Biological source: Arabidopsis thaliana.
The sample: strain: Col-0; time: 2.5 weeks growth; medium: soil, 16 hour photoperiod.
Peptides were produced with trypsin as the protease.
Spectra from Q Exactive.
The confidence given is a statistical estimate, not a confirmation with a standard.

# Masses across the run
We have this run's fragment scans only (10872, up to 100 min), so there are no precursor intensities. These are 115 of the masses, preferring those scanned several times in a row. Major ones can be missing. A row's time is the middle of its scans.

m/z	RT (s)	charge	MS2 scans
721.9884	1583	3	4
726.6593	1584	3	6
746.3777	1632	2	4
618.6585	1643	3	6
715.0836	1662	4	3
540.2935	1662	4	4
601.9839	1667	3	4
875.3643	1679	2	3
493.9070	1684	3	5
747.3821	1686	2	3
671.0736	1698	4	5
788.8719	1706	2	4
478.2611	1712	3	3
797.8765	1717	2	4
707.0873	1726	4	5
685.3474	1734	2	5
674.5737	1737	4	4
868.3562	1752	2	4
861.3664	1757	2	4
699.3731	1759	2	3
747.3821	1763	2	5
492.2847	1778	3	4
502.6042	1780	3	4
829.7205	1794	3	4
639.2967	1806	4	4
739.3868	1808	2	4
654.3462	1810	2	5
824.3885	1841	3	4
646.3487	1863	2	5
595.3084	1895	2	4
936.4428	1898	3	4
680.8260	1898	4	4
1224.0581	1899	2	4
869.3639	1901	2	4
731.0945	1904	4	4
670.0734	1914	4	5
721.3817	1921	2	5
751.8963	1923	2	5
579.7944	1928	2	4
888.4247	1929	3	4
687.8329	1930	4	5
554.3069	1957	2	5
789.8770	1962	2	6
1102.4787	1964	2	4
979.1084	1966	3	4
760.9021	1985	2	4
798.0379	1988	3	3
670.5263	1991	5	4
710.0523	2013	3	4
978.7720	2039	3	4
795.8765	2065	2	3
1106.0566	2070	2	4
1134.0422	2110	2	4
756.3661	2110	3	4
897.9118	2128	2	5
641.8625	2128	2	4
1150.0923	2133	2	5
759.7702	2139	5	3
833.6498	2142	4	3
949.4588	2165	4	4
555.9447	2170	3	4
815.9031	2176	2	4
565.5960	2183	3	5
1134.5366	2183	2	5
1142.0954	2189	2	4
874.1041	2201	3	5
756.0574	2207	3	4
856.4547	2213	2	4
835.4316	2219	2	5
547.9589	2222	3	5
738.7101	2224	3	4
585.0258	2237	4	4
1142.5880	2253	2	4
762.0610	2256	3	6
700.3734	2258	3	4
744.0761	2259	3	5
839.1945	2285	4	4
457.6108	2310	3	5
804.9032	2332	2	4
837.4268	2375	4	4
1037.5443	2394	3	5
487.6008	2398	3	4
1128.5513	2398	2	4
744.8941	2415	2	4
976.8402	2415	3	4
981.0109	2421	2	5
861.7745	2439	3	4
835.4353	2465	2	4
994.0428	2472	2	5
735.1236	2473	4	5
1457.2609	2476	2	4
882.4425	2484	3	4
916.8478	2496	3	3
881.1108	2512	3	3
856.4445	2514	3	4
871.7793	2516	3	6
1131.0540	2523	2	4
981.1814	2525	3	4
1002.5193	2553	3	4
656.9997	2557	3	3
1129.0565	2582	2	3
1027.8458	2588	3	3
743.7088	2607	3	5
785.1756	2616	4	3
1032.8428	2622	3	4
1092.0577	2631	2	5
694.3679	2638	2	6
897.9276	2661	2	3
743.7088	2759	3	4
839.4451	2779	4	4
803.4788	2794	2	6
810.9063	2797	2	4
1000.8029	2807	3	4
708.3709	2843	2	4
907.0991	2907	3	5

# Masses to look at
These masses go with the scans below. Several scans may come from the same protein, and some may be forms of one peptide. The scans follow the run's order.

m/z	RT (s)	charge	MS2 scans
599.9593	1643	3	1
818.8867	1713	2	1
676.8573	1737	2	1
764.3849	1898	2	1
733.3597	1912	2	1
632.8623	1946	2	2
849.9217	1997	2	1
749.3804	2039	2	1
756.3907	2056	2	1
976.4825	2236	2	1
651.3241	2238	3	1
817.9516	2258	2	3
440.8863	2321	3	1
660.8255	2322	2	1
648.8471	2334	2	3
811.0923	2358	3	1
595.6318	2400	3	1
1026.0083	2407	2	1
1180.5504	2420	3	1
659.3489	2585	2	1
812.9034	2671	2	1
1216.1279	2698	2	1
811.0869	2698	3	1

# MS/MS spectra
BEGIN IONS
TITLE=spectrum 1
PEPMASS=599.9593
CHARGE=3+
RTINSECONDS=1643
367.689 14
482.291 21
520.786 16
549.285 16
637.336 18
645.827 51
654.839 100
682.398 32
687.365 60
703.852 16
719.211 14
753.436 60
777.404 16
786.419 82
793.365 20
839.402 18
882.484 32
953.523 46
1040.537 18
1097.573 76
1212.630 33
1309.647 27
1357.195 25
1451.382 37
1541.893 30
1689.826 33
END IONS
ID: NFNNPNGSAEASLH(cam)IR
How sure: likely
Other possibilities: -
Peak identities:
mz,ion
482.291,y3+
520.786,y9++
549.285,y10++
645.827,y12-H2O++
654.839,y12++
682.398,y5+
753.436,y6+
882.484,y7+
953.523,y8+
1040.537,y9+
1097.573,y10+

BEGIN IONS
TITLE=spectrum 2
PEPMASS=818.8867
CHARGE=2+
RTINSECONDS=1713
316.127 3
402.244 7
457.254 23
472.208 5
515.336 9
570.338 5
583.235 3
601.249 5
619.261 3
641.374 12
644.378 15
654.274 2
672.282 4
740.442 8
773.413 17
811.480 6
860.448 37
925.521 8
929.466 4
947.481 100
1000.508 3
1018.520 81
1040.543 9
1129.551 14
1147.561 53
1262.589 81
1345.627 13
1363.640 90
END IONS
ID: SSVTDEASSEELQVR
How sure: near certain
Other possibilities: -
Peak identities:
mz,ion
402.244,y3+
472.208,b5-H2O+
515.336,y4+
601.249,b6-H2O+
619.261,b6+
644.378,y5+
672.282,b7-H2O+
773.413,y6+
860.448,y7+
929.466,y8-H2O+
947.481,y8+
1000.508,y9-H2O+
1018.520,y9+
1129.551,y10-H2O+
1147.561,y10+
1262.589,y11+
1345.627,y12-H2O+
1363.640,y12+

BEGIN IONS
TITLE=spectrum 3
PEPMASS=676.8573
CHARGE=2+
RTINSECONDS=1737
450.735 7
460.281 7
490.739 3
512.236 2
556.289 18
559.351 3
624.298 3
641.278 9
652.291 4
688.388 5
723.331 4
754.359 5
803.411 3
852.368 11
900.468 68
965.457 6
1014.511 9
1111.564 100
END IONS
ID: LQPNPDEVAEIK
How sure: near certain
Other possibilities: -
Peak identities:
mz,ion
450.735,y8++
460.281,y4+
512.236,PDEVA internal
556.289,y10++
559.351,y5+
641.278,PDEVAE internal
652.291,PNPDEV internal
688.388,y6+
803.411,y7+
900.468,y8+
1014.511,y9+
1111.564,y10+

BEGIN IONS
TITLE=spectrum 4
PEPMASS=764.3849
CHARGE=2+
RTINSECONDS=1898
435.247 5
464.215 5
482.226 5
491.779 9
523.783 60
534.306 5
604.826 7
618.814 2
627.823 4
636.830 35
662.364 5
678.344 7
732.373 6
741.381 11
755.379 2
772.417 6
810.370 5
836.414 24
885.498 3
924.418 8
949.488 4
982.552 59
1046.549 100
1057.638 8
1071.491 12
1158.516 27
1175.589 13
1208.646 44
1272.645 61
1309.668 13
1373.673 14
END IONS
ID: GPTPEPLC(pam)QVM(ox)LR
How sure: very likely
Other possibilities: -
Peak identities:
mz,ion
435.247,y3+
464.215,b5-H2O+
482.226,b5+
491.779,y8-CH4SO++
523.783,y8++
534.306,y4+
604.826,y10-CH4SO++
627.823,y10-H2O++
636.830,y10++
662.364,y5+
678.344,y11-H2O++
755.379,p-H2O++
772.417,y6-CH4SO+
836.414,y6+
885.498,y7-CH4SO+
949.488,y7+
982.552,y8-CH4SO+
1046.549,y8+
1175.589,y9+
1208.646,y10-CH4SO+
1272.645,y10+
1373.673,y11+

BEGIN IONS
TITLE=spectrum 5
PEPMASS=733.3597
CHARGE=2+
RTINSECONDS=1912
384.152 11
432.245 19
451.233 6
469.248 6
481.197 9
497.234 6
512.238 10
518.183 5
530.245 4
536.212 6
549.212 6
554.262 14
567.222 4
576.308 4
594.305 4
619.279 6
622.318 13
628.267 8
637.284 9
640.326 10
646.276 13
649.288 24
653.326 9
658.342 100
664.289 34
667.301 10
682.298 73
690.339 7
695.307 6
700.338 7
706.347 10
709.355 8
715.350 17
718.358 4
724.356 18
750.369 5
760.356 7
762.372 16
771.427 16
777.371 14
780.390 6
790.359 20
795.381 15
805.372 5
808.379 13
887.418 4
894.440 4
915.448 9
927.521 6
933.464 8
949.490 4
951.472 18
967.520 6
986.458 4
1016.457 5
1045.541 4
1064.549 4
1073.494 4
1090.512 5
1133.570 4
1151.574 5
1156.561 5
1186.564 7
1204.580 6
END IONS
ID: unassigned

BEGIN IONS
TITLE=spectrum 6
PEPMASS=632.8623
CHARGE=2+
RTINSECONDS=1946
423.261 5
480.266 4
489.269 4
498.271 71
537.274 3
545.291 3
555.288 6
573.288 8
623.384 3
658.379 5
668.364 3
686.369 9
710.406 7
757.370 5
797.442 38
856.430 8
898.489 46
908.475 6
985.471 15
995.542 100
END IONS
ID: LGVPTSSSLLYK
How sure: near certain
Other possibilities: -
Peak identities:
mz,ion
423.261,y3+
489.269,y9-H2O++
498.271,y9++
573.288,PTSSSL internal
710.406,y6+
797.442,y7+
898.489,y8+
995.542,y9+

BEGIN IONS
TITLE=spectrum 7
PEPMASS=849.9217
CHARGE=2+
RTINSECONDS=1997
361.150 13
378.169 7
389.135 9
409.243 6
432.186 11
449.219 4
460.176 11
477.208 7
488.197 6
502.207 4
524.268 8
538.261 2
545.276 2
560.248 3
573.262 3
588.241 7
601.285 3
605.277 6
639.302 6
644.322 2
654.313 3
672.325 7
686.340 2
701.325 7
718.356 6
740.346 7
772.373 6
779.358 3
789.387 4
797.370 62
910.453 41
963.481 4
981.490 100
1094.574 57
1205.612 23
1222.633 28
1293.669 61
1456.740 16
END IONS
ID: GNAYAQIAIGTDDVYK
How sure: near certain
Other possibilities: -
Peak identities:
mz,ion
378.169,DVY internal
409.243,y3+
460.176,b5-NH3+
477.208,b5+
524.268,y4+
588.241,b6-NH3+
605.277,b6+
639.302,y5+
701.325,b7-NH3+
718.356,b7+
740.346,y6+
772.373,b8-NH3+
779.358,y7-H2O+
789.387,b8+
797.370,y7+
910.453,y8+
963.481,y9-H2O+
981.490,y9+
1094.574,y10+
1205.612,y11-NH3+
1222.633,y11+
1293.669,y12+
1456.740,y13+

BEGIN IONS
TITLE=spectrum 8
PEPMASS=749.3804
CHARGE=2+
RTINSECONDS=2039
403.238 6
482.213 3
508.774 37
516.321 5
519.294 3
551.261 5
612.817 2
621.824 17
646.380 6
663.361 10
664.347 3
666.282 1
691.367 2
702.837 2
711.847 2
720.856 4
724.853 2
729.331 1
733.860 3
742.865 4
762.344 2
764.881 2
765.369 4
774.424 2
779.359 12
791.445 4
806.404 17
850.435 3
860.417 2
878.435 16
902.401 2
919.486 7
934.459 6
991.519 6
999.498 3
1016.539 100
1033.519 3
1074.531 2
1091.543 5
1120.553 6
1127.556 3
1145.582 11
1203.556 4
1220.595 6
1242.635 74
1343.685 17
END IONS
Against scan 4, the neutral mass is about 30.01 Da lighter. Moved by the same mass, divided by the ion's charge: scan 4's y6+ to 806.404, y7+ to 919.486, y8+ to 1016.539, y8++ to 508.774, y9+ to 1145.582.
ID: GPTPEPLC(cam)QVMLR
How sure: near certain
Other possibilities: -
Peak identities:
mz,ion
508.774,y8++
612.817,y10-H2O++
621.824,y10++
806.404,y6+
919.486,y7+
1016.539,y8+
1145.582,y9+
1242.635,y10+
1343.685,y11+

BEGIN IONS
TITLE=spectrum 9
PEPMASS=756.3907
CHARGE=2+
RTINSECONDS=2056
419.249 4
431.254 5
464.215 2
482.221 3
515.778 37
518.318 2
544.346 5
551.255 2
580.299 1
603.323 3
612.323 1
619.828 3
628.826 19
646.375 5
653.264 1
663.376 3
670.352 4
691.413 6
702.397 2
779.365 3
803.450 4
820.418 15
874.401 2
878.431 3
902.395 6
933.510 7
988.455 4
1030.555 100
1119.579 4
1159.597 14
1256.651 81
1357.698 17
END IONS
Against scan 8, the neutral mass is about 14.02 Da heavier. Moved by the same mass, divided by the ion's charge: that scan's y6+ to 820.418, y7+ to 933.510, y8+ to 1030.555, y8++ to 515.778, y9+ to 1159.597.
ID: GPTPEPLC(pam)QVMLR
How sure: very likely
Other possibilities: -
Peak identities:
mz,ion
419.249,y3+
464.215,b5-H2O+
482.221,b5+
515.778,y8++
518.318,y4+
580.299,y9++
619.828,y10-H2O++
628.826,y10++
646.375,y5+
670.352,y11-H2O++
820.418,y6+
933.510,y7+
1030.555,y8+
1159.597,y9+
1256.651,y10+
1357.698,y11+

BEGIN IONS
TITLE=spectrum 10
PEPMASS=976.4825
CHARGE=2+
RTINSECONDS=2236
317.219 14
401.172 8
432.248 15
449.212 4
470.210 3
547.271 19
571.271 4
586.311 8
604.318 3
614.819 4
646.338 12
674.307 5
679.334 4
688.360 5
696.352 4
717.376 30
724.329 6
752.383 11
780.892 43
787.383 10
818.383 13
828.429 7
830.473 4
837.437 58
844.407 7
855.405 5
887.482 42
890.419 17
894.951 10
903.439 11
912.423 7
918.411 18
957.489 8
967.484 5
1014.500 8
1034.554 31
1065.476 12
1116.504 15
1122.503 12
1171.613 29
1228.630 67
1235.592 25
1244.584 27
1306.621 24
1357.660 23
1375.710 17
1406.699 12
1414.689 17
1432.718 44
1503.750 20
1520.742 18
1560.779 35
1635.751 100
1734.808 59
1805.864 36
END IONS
ID: YDIGAGFGHFGIAVDDVAK
How sure: near certain
Other possibilities: -
Peak identities:
mz,ion
317.219,y3+
432.248,y4+
547.271,y5+
586.311,y11++
614.819,y12++
646.338,y6+
688.360,y13++
717.376,y7+
724.329,b7+
752.383,y15++
780.892,y16++
818.383,b16++
828.429,y17-H2O++
830.473,y8+
837.437,y17++
887.482,y9+
890.419,a9+
894.951,y18++
903.439,b18++
918.411,b9+
967.484,p-H2O++
1034.554,y10+
1065.476,b10+
1122.503,b11+
1171.613,y11+
1228.630,y12+
1235.592,b12+
1306.621,b13+
1375.710,y13+
1414.689,y14-H2O+
1432.718,y14+
1503.750,y15+
1520.742,b15+
1560.779,y16+
1635.751,b16+
1734.808,b17+
1805.864,b18+

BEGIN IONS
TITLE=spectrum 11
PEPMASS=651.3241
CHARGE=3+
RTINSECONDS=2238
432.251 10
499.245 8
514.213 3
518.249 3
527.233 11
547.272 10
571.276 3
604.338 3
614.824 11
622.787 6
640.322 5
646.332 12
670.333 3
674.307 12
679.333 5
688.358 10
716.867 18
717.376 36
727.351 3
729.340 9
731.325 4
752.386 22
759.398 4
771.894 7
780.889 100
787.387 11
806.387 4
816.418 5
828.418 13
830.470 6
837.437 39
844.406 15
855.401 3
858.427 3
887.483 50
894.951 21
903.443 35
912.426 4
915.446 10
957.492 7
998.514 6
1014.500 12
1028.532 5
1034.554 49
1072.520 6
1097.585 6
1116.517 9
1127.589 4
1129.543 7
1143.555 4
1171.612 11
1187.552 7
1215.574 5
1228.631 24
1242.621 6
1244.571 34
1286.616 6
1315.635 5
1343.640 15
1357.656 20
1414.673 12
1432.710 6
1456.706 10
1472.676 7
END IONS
The same neutral mass as scan 10, in a different charge state and at about the same time. Recurring here: scan 10's y12+, y12++, y13++, y14+, y15++, y16++, y17++ and y18++.
ID: YDIGAGFGHFGIAVDDVAK
How sure: near certain
Other possibilities: -
Peak identities:
mz,ion
432.251,y4+
547.272,y5+
614.824,y12++
646.332,y6+
688.358,y13++
716.867,y14++
717.376,y7+
752.386,y15++
771.894,y16-H2O++
780.889,y16++
828.418,y17-H2O++
830.470,y8+
837.437,y17++
887.483,y9+
894.951,y18++
903.443,b18++
1034.554,y10+
1171.612,y11+
1228.631,y12+
1432.710,y14+

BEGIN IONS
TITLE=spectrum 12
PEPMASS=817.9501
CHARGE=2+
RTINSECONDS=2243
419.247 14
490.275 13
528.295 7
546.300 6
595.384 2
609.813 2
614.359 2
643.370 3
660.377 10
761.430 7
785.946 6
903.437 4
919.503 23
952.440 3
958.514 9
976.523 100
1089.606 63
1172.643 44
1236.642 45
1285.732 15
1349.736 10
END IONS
ID: ATIIM(ox)LGTGTGIAPFR
How sure: near certain
Other possibilities: -
Peak identities:
mz,ion
419.247,y3+
490.275,y4+
528.295,b5-H2O+
546.300,b5+
595.384,b6-CH4SO+
609.813,y12-H2O++
660.377,y6+
761.430,y7+
919.503,y9+
958.514,y10-H2O+
976.523,y10+
1089.606,y11+
1172.643,y12-CH4SO+
1236.642,y12+
1285.732,y13-CH4SO+
1349.736,y13+

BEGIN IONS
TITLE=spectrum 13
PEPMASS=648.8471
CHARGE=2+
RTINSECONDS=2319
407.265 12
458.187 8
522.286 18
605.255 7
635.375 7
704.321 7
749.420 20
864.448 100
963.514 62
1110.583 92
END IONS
ID: SVFVDNIDFLK
How sure: near certain
Other possibilities: -
Peak identities:
mz,ion
407.265,y3+
458.187,DNID internal
635.375,y5+
749.420,y6+
864.448,y7+
963.514,y8+
1110.583,y9+

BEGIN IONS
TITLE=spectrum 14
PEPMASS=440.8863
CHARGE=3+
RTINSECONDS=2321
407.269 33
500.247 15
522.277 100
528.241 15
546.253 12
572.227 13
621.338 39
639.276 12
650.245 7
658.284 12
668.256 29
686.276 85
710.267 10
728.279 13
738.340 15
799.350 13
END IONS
ID: SVFVDNIDFLK and an aluminium ion in place of three protons (+23.958 Da), position not fixed by the fragments
How sure: long shot
Other possibilities: -
Peak identities:
mz,ion
407.269,y3+
572.227,b5+
668.256,b6-H2O+
686.276,b6+
799.350,b7+

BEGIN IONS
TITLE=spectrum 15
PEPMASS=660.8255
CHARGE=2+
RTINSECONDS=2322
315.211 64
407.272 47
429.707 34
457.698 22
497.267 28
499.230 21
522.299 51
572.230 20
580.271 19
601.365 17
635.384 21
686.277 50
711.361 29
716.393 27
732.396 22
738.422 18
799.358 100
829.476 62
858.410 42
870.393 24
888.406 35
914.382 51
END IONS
Relative to scan 13, this peptide measures about 23.96 Da heavier. Shared peaks include that scan's y3+ and y5+. Shifted by that mass: scan 13's y7+ to 888.406.
ID: SVFVDNIDFLK and an aluminium ion in place of three protons (+23.958 Da), position not fixed by the fragments
How sure: very likely
Other possibilities: -
Peak identities:
mz,ion
407.272,y3+
522.299,y4+
572.230,b5+
635.384,y5+
686.277,b6+
732.396,y6-NH3+
799.358,b7+
870.393,y7-H2O+
888.406,y7+
914.382,b8+

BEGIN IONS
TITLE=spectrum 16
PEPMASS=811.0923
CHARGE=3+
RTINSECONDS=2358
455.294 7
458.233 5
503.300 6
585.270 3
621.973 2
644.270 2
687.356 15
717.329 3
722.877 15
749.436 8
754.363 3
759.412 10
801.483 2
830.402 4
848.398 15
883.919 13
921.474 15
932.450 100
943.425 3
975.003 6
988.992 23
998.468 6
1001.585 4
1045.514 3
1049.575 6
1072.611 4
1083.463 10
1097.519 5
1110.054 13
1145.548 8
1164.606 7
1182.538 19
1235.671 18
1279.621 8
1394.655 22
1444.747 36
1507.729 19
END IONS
ID: IVLELPAGMLDDDKGDFVGTAVR
How sure: near certain
Other possibilities: -
Peak identities:
mz,ion
455.294,b4+
503.300,y5+
585.270,PAGMLD internal
749.436,y7+
754.363,y14++
848.398,y16++
883.919,y17++
921.474,y9+
932.450,y18++
988.992,y19++
1049.575,y10+
1110.054,y21++
1164.606,y11+
1279.621,y12+
1394.655,y13+
1507.729,y14+

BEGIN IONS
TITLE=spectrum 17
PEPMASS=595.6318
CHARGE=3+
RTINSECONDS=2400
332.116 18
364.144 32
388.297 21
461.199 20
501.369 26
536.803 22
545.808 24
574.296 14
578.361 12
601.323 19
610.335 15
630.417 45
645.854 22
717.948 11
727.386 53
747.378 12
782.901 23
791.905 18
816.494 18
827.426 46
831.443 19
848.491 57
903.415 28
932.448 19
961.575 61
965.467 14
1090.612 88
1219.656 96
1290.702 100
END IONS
ID: MAEYAEELW(diox)ELLKK
How sure: very likely
Other possibilities: -
Peak identities:
mz,ion
388.297,y3+
501.369,y4+
536.803,y8-H2O++
545.808,y8++
601.323,y9-H2O++
610.335,y9++
630.417,y5+
645.854,y10++
727.386,y11++
782.901,y12-H2O++
791.905,y12++
827.426,y13++
848.491,y6+
961.575,y7+
1090.612,y8+
1219.656,y9+
1290.702,y10+

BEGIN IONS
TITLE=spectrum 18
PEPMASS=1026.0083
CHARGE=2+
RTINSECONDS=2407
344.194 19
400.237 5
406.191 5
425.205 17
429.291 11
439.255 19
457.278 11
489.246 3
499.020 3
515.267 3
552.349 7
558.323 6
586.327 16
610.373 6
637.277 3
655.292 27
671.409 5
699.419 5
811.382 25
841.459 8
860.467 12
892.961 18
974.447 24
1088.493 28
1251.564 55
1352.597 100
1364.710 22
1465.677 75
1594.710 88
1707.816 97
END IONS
ID: FPVLELTYNYGVTEYDK
How sure: near certain
Other possibilities: -
Peak identities:
mz,ion
344.194,b3+
425.205,y3+
439.255,PVLE internal
457.278,b4+
586.327,b5+
637.277,y5-H2O+
655.292,y5+
671.409,a6+
699.419,b6+
811.382,y7+
974.447,y8+
1088.493,y9+
1251.564,y10+
1352.597,y11+
1465.677,y12+
1594.710,y13+
1707.816,y14+

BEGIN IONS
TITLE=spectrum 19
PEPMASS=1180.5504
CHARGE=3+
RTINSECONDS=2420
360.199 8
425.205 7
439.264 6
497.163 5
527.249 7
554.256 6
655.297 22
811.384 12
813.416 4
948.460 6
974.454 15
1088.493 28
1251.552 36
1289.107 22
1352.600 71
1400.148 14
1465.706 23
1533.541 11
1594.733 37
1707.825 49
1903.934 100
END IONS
Against scan 18, this peptide measures about 1488.63 Da heavier. Shared peaks include scan 18's y7+, y8+, y9+, y10+, y11+, y12+, y13+ and y14+.
ID: YTIAM(ox)M(ox)GYGPEDKFPVLELTYNYGVTEYDK
How sure: very likely
Other possibilities: -
Peak identities:
mz,ion
425.205,y3+
554.256,y4+
655.297,y5+
811.384,y7+
974.454,y8+
1088.493,y9+
1251.552,y10+
1289.107,y22++
1352.600,y11+
1465.706,y12+
1594.733,y13+
1707.825,y14+
1903.934,y16+

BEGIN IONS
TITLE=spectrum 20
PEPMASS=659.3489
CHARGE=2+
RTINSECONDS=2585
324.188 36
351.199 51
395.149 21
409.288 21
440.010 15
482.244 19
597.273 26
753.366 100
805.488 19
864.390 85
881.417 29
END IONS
ID: (pyro)-QVLIQGVDMFGK
How sure: near certain
Other possibilities: -
Peak identities:
mz,ion
324.188,b3+
351.199,y3+
482.244,y4+
597.273,y5+
753.366,y7+
864.390,y8-NH3+
881.417,y8+

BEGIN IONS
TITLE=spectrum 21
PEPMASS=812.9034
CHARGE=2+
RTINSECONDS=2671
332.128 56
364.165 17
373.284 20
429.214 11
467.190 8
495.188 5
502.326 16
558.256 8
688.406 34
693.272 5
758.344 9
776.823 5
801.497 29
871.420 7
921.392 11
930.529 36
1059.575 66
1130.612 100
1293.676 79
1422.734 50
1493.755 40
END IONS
Relative to scan 17, this peptide measures about 160.08 Da lighter. Moved by the same mass: scan 17's y6+ to 688.406 (y5+ here), y7+ to 801.497 (y6+ here), y8+ to 930.529 (y7+ here), y9+ to 1059.575 (y8+ here), y10+ to 1130.612 (y9+ here).
ID: MAEYAEELWELLK
How sure: near certain
Other possibilities: -
Peak identities:
mz,ion
332.128,b3+
373.284,y3+
429.214,ELW internal
495.188,b4+
502.326,y4+
558.256,EELW internal
688.406,y5+
801.497,y6+
930.529,y7+
1059.575,y8+
1130.612,y9+
1293.676,y10+
1422.734,y11+
1493.755,y12+

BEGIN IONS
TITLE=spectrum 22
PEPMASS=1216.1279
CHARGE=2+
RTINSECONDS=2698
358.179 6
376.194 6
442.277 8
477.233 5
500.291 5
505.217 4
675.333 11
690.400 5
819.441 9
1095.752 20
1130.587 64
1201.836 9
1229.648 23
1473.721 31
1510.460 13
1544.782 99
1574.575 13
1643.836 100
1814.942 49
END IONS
ID: LFDELGIVAEDVPVDEFTPLGR
How sure: very likely
Other possibilities: -
Peak identities:
mz,ion
358.179,b3-H2O+
376.194,b3+
442.277,y4+
675.333,b6+
690.400,y6+
819.441,y7+
1130.587,y10+
1229.648,y11+
1473.721,y13+
1544.782,y14+
1643.836,y15+

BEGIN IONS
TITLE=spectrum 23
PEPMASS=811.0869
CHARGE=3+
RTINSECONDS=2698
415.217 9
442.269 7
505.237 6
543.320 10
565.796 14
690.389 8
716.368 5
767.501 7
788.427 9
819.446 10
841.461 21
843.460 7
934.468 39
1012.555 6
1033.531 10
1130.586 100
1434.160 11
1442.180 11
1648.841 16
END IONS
Same neutral mass as scan 22, at another charge and at about the same time. The peaks in common include that scan's y4+, y6+, y7+ and y10+.
ID: LFDELGIVAEDVPVDEFTPLGR
How sure: very likely
Other possibilities: -
Peak identities:
mz,ion
442.269,y4+
505.237,b4+
543.320,y5+
565.796,y10++
690.389,y6+
788.427,b7+
819.446,y7+
934.468,y8+
1033.531,y9+
1130.586,y10+

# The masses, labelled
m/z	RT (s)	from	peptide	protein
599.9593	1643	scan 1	NFNNPNGSAEASLH(cam)IR (uncertain)	RCCR, if the peptide is right
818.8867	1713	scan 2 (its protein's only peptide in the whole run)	SSVTDEASSEELQVR	hypothetical protein (A0A7G2F8W7) (rests on one peptide)
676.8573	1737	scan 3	LQPNPDEVAEIK	IPP1
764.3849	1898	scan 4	GPTPEPLC(pam)QVM(ox)LR	At1g67280
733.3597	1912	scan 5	no label	-
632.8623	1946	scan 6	LGVPTSSSLLYK	LFNR1
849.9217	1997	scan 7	GNAYAQIAIGTDDVYK	At1g67280 (or a close relative)
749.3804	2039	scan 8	GPTPEPLC(cam)QVMLR	At1g67280
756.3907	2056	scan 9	GPTPEPLC(pam)QVMLR	At1g67280
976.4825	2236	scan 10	YDIGAGFGHFGIAVDDVAK	At1g67280
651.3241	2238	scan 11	YDIGAGFGHFGIAVDDVAK	At1g67280
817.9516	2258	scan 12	ATIIM(ox)LGTGTGIAPFR	LFNR1
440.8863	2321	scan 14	SVFVDNIDFLK, carrying an aluminium ion in place of three protons (+23.958 Da) at an undetermined site (only a guess)	At1g67280, if the peptide is right
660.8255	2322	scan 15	SVFVDNIDFLK with an aluminium ion in place of three protons (+23.958 Da) (unlocalised)	At1g67280
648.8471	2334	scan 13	SVFVDNIDFLK	At1g67280
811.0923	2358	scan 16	IVLELPAGMLDDDKGDFVGTAVR	NUDT14
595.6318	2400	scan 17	MAEYAEELW(diox)ELLKK	LFNR1
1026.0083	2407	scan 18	FPVLELTYNYGVTEYDK	At1g67280
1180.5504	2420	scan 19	YTIAM(ox)M(ox)GYGPEDKFPVLELTYNYGVTEYDK	At1g67280
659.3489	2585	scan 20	(pyro)-QVLIQGVDMFGK	NUDT14
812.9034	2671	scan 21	MAEYAEELWELLK	LFNR1
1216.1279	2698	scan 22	LFDELGIVAEDVPVDEFTPLGR	IPP1
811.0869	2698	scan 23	LFDELGIVAEDVPVDEFTPLGR	IPP1

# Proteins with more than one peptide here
- Scans 3, 22 and 23: 2 peptides of Isopentenyl-diphosphate Delta-isomerase I, chloroplastic (IPP1, Q38929). These scans cover residues 172-193 and 221-232 of its 291 residues.
- Scans 4, 7, 8, 9, 10, 11, 13, 15, 18 and 19: 6 peptides of Probable lactoylglutathione lyase, chloroplastic (At1g67280, Q8W593). These scans cover residues 152-170, 213-225, 255-300 and 337-347 of its 350 residues. 1 of the peptides could also come from a close relative. Scan 14 may belong here too.
- Scans 6, 12, 17 and 21: 4 peptides of Ferredoxin--NADP reductase, leaf isozyme 1, chloroplastic (LFNR1, Q9FKW6). These scans cover residues 209-224, 248-259 and 297-310 of its 360 residues.
- Scans 16 and 20: 2 peptides of Nudix hydrolase 14, chloroplastic (NUDT14, Q9SZ63). These scans cover residues 102-113 and 171-193 of its 309 residues.